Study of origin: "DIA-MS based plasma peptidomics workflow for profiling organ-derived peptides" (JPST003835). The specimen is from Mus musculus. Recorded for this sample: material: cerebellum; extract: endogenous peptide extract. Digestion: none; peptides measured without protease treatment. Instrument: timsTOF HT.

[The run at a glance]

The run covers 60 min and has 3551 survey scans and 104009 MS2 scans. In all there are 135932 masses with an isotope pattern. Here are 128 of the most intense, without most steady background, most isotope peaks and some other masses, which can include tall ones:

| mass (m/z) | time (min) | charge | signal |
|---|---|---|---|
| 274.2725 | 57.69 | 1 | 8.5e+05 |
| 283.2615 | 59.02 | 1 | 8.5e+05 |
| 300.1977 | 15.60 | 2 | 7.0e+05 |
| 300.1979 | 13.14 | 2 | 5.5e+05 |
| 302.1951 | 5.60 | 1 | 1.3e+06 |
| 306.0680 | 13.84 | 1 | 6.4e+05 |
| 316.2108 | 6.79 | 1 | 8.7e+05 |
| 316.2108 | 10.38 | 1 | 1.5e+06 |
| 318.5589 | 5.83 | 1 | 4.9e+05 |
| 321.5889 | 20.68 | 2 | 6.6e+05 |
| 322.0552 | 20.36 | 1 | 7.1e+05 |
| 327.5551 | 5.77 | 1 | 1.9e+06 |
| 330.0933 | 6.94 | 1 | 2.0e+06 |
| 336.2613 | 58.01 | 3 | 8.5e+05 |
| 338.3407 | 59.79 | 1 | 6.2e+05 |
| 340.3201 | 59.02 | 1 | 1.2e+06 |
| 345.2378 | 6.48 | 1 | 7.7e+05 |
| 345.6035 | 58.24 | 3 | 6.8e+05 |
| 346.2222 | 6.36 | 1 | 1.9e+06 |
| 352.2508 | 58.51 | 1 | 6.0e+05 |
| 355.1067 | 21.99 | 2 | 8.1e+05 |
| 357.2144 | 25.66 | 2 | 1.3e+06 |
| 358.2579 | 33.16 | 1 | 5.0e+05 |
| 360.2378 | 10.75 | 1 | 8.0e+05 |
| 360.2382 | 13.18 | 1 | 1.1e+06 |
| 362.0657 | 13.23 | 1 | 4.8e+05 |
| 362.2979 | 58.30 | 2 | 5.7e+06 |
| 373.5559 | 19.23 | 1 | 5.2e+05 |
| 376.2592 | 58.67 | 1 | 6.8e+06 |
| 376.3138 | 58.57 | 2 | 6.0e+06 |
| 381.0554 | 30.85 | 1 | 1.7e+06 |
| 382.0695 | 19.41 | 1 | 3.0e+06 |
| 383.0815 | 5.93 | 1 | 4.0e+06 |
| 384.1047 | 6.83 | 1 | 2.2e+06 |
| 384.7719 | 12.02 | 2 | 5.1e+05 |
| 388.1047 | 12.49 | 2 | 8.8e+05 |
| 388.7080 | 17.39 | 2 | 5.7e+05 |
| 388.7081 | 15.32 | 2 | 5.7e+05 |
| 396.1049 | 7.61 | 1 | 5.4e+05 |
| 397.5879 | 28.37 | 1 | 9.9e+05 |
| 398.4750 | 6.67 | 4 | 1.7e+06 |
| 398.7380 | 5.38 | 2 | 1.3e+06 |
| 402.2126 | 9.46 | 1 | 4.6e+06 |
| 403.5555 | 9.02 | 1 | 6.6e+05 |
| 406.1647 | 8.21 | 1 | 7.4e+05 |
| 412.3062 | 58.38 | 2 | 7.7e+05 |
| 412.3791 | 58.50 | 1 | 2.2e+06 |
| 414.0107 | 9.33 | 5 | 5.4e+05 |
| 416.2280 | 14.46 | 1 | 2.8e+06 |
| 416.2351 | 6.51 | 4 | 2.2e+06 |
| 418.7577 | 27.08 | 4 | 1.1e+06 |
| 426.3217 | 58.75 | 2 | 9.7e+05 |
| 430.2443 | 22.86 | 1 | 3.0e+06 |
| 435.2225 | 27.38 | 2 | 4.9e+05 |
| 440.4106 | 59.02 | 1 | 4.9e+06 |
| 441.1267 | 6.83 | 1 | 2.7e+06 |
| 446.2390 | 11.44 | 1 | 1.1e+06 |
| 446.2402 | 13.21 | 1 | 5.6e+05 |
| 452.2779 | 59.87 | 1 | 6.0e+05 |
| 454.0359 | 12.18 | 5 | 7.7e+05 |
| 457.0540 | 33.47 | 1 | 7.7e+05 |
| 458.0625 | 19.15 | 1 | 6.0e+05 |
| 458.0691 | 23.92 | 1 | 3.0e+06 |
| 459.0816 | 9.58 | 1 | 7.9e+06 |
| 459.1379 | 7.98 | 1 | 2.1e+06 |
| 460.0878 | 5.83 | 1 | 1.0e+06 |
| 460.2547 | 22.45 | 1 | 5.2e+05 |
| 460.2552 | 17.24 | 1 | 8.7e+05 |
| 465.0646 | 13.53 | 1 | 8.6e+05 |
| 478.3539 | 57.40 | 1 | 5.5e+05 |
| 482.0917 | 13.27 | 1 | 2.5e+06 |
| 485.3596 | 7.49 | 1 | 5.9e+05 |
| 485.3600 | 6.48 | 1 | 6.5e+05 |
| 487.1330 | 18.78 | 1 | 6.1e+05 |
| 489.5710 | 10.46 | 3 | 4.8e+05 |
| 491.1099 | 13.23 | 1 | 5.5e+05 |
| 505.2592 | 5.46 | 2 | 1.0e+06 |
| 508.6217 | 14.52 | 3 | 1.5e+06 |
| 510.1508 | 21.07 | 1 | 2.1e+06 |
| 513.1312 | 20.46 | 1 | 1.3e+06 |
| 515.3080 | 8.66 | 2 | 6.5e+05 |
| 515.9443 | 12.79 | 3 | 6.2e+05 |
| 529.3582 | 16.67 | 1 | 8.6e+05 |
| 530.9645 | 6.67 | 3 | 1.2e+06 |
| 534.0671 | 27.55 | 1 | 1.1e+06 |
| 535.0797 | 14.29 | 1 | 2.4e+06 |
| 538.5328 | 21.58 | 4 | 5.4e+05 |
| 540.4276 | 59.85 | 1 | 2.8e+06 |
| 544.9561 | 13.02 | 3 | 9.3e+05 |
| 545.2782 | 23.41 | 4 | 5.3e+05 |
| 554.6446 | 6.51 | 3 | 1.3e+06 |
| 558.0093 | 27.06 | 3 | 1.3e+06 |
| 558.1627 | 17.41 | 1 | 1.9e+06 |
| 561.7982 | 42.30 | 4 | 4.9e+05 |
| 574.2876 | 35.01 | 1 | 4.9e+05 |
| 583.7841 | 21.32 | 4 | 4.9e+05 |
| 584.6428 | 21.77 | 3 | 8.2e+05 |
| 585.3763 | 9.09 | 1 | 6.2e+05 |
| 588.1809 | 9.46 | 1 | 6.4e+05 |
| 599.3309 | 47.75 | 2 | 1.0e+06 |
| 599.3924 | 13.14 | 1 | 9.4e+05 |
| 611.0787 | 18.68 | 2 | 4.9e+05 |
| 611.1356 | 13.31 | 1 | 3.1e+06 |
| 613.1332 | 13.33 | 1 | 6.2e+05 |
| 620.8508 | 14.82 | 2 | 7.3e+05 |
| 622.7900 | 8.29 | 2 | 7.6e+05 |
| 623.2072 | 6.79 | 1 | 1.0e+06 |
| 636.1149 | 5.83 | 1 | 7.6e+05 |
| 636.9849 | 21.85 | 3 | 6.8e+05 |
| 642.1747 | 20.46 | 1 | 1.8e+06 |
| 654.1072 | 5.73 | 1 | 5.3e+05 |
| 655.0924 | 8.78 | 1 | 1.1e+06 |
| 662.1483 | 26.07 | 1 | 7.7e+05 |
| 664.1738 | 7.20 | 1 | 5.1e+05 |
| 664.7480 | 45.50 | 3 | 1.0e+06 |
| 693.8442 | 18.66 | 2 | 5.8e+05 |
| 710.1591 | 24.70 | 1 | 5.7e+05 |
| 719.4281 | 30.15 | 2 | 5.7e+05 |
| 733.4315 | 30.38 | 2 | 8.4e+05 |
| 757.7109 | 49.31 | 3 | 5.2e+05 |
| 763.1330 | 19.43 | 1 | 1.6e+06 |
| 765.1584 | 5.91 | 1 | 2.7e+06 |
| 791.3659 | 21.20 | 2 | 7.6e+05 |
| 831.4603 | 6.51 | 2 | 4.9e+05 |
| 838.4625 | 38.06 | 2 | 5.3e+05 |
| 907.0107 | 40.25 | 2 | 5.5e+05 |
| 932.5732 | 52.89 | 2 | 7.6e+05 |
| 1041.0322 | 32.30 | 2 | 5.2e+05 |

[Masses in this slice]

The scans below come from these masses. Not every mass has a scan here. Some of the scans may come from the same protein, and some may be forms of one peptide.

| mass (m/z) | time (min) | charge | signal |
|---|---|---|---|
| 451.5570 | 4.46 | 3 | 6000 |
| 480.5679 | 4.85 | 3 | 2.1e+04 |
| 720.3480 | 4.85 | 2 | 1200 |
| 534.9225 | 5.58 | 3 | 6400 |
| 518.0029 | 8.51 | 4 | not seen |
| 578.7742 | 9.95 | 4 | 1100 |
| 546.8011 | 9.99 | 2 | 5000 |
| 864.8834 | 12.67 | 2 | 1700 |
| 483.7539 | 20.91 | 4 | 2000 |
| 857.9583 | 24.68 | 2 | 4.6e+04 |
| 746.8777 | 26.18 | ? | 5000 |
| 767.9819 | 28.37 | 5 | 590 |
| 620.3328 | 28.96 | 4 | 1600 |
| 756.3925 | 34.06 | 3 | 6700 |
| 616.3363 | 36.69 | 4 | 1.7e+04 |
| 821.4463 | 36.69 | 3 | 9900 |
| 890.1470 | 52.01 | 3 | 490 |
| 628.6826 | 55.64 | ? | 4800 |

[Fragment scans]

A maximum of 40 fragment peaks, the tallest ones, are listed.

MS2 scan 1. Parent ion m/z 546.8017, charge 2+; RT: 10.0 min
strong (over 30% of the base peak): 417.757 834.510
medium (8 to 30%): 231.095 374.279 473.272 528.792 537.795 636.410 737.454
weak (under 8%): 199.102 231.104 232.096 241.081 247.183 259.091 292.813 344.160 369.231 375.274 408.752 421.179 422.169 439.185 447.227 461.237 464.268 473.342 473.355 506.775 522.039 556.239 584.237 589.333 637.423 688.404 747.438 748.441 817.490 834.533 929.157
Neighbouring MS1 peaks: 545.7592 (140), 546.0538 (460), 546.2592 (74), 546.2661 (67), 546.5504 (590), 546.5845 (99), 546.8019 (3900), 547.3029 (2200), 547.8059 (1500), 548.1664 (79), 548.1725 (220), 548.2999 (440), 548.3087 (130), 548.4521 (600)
Ranked matches:
- EEPTYVKVK (confidence 0.99)
Source protein: Cytochrome c oxidase subunit 1 (Mtco1, P00397)
Identified fragments: a2 (231.095), b2-H2O (241.081), b2 (259.091), y6++ (369.231), y3 (374.279), y7-H2O++ (408.752), y7++ (417.757), b4-H2O (439.185), int. PTYV (461.237), y8-H2O++ (473.272), y4 (473.342), precursor-H2O++ (537.795), int. PTYVK (589.333), y5 (636.410), int. PTYVKV (688.404), y6 (737.454), y7-NH3 (817.490), y7 (834.510)

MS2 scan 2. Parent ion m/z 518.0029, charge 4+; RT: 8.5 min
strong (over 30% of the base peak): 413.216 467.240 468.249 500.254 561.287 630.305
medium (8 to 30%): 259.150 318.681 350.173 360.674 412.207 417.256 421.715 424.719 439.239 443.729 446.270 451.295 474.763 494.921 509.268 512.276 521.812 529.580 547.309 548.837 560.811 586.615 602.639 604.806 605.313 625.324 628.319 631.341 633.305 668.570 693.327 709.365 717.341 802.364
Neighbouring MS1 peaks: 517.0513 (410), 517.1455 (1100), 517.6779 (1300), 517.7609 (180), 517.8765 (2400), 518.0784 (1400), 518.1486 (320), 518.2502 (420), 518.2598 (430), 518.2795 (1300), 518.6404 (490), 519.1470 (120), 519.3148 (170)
Ranked matches:
- RFYYSSGSSSPTHAKSAHV (confidence 0.90)
Source protein: Claudin-11 (Cldn11, Q60771)
Identified fragments: y4 (413.216), a3 (439.239), b3 (467.240), y10-NH3++ (509.268), y11++ (561.287), y12++ (604.806), b4 (630.305), y13++ (633.305), b5 (717.341)

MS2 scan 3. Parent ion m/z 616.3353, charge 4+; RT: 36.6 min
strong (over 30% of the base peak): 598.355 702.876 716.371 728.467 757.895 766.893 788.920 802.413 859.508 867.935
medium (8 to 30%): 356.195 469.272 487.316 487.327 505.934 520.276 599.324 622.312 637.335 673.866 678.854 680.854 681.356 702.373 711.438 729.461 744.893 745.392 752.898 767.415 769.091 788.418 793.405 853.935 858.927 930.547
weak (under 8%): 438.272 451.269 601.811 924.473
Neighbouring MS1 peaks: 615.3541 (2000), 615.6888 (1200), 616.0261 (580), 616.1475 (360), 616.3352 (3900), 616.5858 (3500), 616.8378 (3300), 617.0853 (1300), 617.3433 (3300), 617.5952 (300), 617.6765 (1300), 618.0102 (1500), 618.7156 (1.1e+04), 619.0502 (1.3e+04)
Ranked matches:
- SAIESRQARPTYATAMLQNLLK (confidence 0.90)
Source protein: Unconventional myosin-VI (Myo6, Q64331)
Identified fragments: int. LQN (356.195), y4 (487.327), y5-NH3 (598.355), b11++ (599.324), b12++ (680.854), b12++ M+1 (681.356), y6-NH3 (711.438), b13++ (716.371), y6 (728.467), b14-H2O++ (757.895), b14++ (766.893), b15-H2O++ (793.405), b15++ (802.413), b16-H2O++ (858.927), y7 (859.508), b16++ (867.935), b17++ (924.473), y8 (930.547)

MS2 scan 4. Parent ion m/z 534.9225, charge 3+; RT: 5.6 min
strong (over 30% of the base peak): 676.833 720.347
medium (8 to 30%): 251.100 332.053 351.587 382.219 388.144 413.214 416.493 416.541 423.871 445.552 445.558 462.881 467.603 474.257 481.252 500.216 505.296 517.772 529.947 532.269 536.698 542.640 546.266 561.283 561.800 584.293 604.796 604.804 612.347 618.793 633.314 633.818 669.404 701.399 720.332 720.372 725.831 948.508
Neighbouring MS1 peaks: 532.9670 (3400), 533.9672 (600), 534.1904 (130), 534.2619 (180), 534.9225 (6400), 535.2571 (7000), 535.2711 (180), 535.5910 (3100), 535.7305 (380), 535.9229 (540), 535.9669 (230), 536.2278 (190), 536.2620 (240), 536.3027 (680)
Compared with scan 2, the neutral mass is about 466.24 Da lighter. Shared peaks include that scan's y4, y11++, y12++ and y13++. Shifted by that mass: that scan's b5 to 251.100 (b2 here).
Ranked matches:
- YSSGSSSPTHAKSAHV (confidence 0.99)
Source protein: Claudin-11 (Cldn11, Q60771)
Identified fragments: b2 (251.100), y4 (413.214), y9++ (474.257), y10++ (517.772), y11++ (561.283), y12++ (604.804), y6 (612.347), y13++ (633.314), y14++ (676.833), y15++ (720.347)

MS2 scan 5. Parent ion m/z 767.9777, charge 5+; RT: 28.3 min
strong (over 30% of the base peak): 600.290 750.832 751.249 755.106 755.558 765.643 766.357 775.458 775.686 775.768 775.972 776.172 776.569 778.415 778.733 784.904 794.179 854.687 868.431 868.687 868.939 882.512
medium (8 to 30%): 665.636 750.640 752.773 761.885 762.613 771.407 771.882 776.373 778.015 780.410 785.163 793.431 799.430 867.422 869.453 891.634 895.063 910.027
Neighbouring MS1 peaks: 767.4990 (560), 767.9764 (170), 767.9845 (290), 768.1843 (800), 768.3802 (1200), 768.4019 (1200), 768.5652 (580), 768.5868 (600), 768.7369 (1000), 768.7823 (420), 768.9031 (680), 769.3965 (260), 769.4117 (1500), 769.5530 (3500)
Ranked matches: no peptide assigned

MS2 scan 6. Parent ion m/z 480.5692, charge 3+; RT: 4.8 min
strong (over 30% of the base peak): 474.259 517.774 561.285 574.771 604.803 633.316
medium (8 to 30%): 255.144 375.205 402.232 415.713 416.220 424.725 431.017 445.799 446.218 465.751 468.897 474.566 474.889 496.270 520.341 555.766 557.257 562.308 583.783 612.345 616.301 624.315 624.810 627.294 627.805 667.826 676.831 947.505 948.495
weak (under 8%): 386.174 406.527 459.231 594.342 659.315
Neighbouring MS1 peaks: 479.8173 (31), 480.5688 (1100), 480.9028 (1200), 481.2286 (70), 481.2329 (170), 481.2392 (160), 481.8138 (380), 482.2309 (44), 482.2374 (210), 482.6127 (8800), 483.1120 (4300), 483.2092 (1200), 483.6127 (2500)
Relative to scan 4, this peptide measures about 163.06 Da lighter. The peaks in common include that scan's y6, y9++, y10++, y11++, y12++, y13++ and y14++.
Ranked matches:
- SSGSSSPTHAKSAHV (confidence 0.99)
Source protein: Claudin-11 (Cldn11, Q60771)
Identified fragments: y2 (255.144), y7++ (375.205), y9++ (474.259), precursor-H2O+++ (474.566), precursor-NH3+++ (474.889), y10++ (517.774), y11++ (561.285), y6-H2O (594.342), y12++ (604.803), y6 (612.345), y13-H2O++ (624.315), y13++ (633.316), y14-H2O++ (667.826), y14++ (676.831), y9 (947.505)

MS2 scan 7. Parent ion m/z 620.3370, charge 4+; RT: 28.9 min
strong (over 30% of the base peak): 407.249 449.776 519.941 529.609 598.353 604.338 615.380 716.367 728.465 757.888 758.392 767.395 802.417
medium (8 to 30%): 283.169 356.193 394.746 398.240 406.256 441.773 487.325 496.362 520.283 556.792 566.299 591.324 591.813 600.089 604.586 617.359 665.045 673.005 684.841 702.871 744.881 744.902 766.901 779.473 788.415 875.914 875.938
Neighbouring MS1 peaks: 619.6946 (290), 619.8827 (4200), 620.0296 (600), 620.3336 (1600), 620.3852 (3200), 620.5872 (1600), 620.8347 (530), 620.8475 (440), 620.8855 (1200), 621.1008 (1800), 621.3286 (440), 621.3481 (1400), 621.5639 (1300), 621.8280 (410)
Against scan 3, this peptide measures about 16.01 Da heavier. Shared peaks include scan 3's b13++, b14++, b15++, y4 and y6. Moved by the same mass, divided by the ion's charge: scan 3's b16++ to 875.938.
Ranked matches:
- SAIESRQARPTYATAM[Oxidation]LQNLLK (confidence 0.90)
Source protein: Unconventional myosin-VI (Myo6, Q64331)
Identified fragments: int. LQN (356.193), y4 (487.325), y5-NH3 (598.353), precursor-CH4SO++++ (604.338), precursor-CH4SO++++ M+1 (604.586), y5 (615.380), b13++ (716.367), y6 (728.465), b14-H2O++ (757.888), b14-NH3++ (758.392), b14++ (766.901), b15++ (802.417), b16++ (875.938)

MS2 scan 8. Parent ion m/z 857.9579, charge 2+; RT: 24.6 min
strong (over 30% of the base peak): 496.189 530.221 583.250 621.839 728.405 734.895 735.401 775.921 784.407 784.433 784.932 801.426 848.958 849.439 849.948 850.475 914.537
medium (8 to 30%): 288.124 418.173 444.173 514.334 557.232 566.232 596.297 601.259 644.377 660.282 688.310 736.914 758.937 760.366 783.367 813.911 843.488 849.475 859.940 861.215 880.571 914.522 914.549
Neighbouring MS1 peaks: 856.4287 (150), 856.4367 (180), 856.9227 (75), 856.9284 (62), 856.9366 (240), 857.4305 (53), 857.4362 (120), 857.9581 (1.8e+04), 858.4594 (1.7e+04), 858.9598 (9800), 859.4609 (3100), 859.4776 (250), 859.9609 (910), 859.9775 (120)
Ranked matches:
- [Acetyl]-ASNNTASIAQARKLVE (confidence 0.90)
Source protein: Guanine nucleotide-binding protein G(I)/G(S)/G(O) subunit gamma-2 (Gng2, P63213)
Identified fragments: b5 (530.221), b6-H2O (583.250), b6 (601.259), b14++ (734.895), b14++ M+1 (735.401), b15-NH3++ (775.921), b8-H2O (783.367), b15++ (784.433), y15++ (801.426), precursor-H2O++ (848.958), precursor-NH3++ (849.439), precursor-NH3++ M+1 (849.948), y8 (914.537)

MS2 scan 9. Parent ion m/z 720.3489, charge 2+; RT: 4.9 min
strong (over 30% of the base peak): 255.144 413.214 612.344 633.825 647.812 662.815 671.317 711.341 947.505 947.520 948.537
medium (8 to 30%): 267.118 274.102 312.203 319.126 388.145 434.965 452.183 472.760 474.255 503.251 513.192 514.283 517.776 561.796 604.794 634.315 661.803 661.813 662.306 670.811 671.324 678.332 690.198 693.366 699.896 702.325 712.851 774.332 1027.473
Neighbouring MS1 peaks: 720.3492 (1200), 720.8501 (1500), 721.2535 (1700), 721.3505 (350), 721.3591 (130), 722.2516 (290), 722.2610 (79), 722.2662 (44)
The same neutral mass as scan 6, in a different charge state and at about the same time. Recurring here: that scan's y2, y6, y9, y9++, y10++ and y12++.
Ranked matches:
- SSGSSSPTHAKSAHV (confidence 0.99)
Source protein: Claudin-11 (Cldn11, Q60771)
Identified fragments: y2 (255.144), b4 (319.126), b5-H2O (388.145), y4 (413.214), y9++ (474.255), y10++ (517.776), y12++ (604.794), y6 (612.344), b14++ (661.803), b14++ M+1 (662.306), precursor-H2O++ (711.341), y9 (947.505), b11 (1027.473)

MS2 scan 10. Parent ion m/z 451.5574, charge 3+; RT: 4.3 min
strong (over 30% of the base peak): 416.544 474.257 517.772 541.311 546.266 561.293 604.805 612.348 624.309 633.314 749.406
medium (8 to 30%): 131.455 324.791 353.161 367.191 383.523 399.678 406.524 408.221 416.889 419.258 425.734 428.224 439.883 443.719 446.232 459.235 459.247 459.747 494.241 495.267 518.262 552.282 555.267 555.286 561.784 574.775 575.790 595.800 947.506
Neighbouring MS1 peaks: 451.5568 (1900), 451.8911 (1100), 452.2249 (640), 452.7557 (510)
Relative to scan 9, this peptide measures about 87.03 Da lighter. Recurring here: that scan's y6, y9, y9++, y10++ and y12++.
Ranked matches:
- SGSSSPTHAKSAHV (confidence 0.99)
Source protein: Claudin-11 (Cldn11, Q60771)
Identified fragments: y8++ (425.734), y9++ (474.257), y10++ (517.772), y5 (541.311), y11-H2O++ (552.282), y11++ (561.293), y12-H2O++ (595.800), y12++ (604.805), y6 (612.348), y13-H2O++ (624.309), y13++ (633.314), y7 (749.406), y9 (947.506)

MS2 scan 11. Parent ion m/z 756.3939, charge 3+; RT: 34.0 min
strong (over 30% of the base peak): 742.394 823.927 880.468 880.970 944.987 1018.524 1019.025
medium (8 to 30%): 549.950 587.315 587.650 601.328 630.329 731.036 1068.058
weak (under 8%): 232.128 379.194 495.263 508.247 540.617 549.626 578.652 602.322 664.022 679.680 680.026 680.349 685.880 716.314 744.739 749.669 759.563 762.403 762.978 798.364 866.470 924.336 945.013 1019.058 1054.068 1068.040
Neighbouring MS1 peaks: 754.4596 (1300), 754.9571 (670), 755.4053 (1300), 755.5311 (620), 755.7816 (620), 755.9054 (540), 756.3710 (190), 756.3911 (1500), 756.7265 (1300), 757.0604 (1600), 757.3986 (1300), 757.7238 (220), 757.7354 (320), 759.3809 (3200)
Ranked matches:
- TVQRTGRTGMLPANYIEFVN (confidence 0.90)
Source protein: LIM zinc-binding domain-containing Nebulette (Nebl, Q9DC07)
Identified fragments: y2 (232.128), y3 (379.194), b11++ (601.328), b14++ (742.394), b15++ (823.927), b16++ (880.468), b16++ M+1 (880.970), b17++ (944.987), b18++ (1018.524), b18++ M+1 (1019.025), b19++ (1068.058)

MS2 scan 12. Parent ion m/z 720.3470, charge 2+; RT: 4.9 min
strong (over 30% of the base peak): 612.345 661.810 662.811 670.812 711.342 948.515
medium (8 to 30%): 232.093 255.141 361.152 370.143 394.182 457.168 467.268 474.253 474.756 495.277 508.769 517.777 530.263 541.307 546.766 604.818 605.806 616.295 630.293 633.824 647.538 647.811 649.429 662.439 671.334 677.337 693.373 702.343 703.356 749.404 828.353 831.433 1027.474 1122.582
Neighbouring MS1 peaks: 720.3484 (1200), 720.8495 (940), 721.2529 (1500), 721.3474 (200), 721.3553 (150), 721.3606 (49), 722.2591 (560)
Same precursor as scan 9 and at about the same time. Shared peaks include scan 9's b11, b14++, y2, y6, y9++ and y10++.
Ranked matches:
- SSGSSSPTHAKSAHV (confidence 0.99)
Source protein: Claudin-11 (Cldn11, Q60771)
Identified fragments: b3 (232.093), y2 (255.141), y9++ (474.253), y10-H2O++ (508.769), y10++ (517.777), y5 (541.307), y6 (612.345), b14++ (661.810), precursor-H2O++ (711.342), y7 (749.404), b9 (828.353), b11 (1027.474)

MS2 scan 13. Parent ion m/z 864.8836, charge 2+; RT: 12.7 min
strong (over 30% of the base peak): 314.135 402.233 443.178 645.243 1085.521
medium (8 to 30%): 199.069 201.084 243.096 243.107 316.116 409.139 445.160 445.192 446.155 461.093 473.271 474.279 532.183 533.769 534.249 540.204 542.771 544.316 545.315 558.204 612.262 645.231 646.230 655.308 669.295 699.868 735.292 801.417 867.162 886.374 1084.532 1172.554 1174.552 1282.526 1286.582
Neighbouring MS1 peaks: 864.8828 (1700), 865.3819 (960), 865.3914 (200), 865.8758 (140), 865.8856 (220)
Ranked matches:
- [Acetyl]-AEAEDSPGEQEAAASKP (confidence 0.99)
Source protein: Protein YIPF6 (Yipf6, Q8BR70)
Identified fragments: b2 (243.096), b3 (314.135), int. AED (316.116), y4 (402.233), b4 (443.178), int. EAED (445.160), y5 (473.271), y11-H2O++ (533.769), y11-NH3++ (534.249), y11++ (542.771), y6 (544.316), b5 (558.204), int. PGEQEA (612.262), b6 (645.231), y8 (801.417), y11 (1084.532), y13 (1286.582)

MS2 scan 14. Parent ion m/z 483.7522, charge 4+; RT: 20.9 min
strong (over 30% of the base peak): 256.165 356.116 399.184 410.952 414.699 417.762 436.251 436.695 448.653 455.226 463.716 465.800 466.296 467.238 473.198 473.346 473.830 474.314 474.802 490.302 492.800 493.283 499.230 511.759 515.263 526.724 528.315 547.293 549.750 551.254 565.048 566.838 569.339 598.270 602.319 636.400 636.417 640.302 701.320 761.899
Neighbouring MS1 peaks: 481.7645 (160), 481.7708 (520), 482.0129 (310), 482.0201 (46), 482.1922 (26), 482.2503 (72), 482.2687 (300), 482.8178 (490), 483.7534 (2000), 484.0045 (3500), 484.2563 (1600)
Compared with scan 1, this peptide measures about 839.39 Da heavier. Recurring here: that scan's y4, y5 and y7++.
Ranked matches:
- PPPYHTFEEPTYVKVK (confidence 0.90)
Source protein: Cytochrome c oxidase subunit 1 (Mtco1, P00397)
Identified fragments: y7++ (417.762), b4 (455.226), y4 (473.346), b9++ (549.750), b10++ (598.270), y5 (636.400)

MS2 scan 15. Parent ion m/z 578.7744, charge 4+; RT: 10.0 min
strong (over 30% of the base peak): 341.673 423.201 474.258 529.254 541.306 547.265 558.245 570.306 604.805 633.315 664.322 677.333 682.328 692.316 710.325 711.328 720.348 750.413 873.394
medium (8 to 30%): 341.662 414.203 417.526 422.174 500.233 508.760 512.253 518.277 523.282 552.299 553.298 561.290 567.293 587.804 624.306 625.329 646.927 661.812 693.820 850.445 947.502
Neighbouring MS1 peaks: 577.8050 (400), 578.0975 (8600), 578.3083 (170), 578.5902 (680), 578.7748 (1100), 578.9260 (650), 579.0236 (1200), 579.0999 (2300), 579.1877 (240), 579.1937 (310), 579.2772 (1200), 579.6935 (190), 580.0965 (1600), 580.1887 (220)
Relative to scan 2, the neutral mass is about 243.09 Da heavier. The peaks in common include scan 2's y11++, y12++ and y13++. Moved by the same mass: scan 2's b3 to 710.325 (b5 here), b4 to 873.394 (b6 here).
Ranked matches:
- ENRFYYSSGSSSPTHAKSAHV (confidence 0.90)
Source protein: Claudin-11 (Cldn11, Q60771)
Identified fragments: int. SPTH (423.201), y9++ (474.258), y10-H2O++ (508.760), b4-H2O (529.254), y5 (541.306), b4 (547.265), y11++ (561.290), y12++ (604.805), y13-H2O++ (624.306), y13++ (633.315), a5 (682.328), b5-H2O (692.316), b5 (710.325), y15++ (720.348), y8 (850.445), b6 (873.394), y9 (947.502)

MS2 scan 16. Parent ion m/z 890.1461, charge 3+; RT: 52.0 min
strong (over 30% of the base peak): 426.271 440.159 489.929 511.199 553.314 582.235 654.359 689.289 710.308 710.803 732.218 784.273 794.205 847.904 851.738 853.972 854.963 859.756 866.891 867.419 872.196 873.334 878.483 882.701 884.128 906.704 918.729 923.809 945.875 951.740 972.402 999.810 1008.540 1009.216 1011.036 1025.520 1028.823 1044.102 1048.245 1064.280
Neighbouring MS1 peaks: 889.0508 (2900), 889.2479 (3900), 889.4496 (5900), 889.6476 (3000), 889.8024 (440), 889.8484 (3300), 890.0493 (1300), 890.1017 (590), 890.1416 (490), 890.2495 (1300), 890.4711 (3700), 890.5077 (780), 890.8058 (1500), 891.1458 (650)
Ranked matches:
- [Acetyl]-MEHAAPLAVPLGQAEVFQALQRLH (confidence 0.60)
Source protein: THO complex subunit 6 homolog (Thoc6, Q5U4D9), if the peptide is right
Identified fragments: b3 (440.159), b4 (511.199), y4 (553.314), b5 (582.235), y15++ (853.972), precursor-H2O+++ (884.128), y19++ (1044.102)

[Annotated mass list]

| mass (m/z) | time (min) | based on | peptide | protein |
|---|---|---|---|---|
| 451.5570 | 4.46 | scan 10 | SGSSSPTHAKSAHV | Cldn11 |
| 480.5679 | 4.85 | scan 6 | SSGSSSPTHAKSAHV | Cldn11 |
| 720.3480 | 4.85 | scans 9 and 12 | SSGSSSPTHAKSAHV | Cldn11 |
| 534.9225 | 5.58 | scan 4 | YSSGSSSPTHAKSAHV | Cldn11 |
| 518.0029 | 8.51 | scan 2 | RFYYSSGSSSPTHAKSAHV | Cldn11 |
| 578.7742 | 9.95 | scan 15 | ENRFYYSSGSSSPTHAKSAHV | Cldn11 |
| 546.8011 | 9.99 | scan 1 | EEPTYVKVK | Mtco1 |
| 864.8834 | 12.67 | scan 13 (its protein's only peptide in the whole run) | [Acetyl]-AEAEDSPGEQEAAASKP | Yipf6 (rests on one peptide) |
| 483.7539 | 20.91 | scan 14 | PPPYHTFEEPTYVKVK | Mtco1 |
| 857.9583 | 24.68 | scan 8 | [Acetyl]-ASNNTASIAQARKLVE | Gng2 |
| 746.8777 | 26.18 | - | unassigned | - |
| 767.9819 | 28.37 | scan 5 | unassigned | - |
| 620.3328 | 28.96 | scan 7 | SAIESRQARPTYATAM[Oxidation]LQNLLK | Myo6 |
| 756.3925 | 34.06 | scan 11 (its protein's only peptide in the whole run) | TVQRTGRTGMLPANYIEFVN | Nebl (rests on one peptide) |
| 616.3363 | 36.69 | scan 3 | SAIESRQARPTYATAMLQNLLK | Myo6 |
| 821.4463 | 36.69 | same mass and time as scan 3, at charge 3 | SAIESRQARPTYATAMLQNLLK | Myo6 |
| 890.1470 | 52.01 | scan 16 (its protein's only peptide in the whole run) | [Acetyl]-MEHAAPLAVPLGQAEVFQALQRLH (uncertain) | Thoc6, if the peptide is right (rests on one peptide) |
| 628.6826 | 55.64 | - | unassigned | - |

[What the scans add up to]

- Scans 1 and 14: 2 peptides of Cytochrome c oxidase subunit 1 (Mtco1, P00397). These scans cover residues 499-514 of its 514 residues.
- Scans 2, 4, 6, 9, 10, 12 and 15: 5 peptides of Claudin-11 (Cldn11, Q60771). These scans cover residues 187-207 of its 207 residues.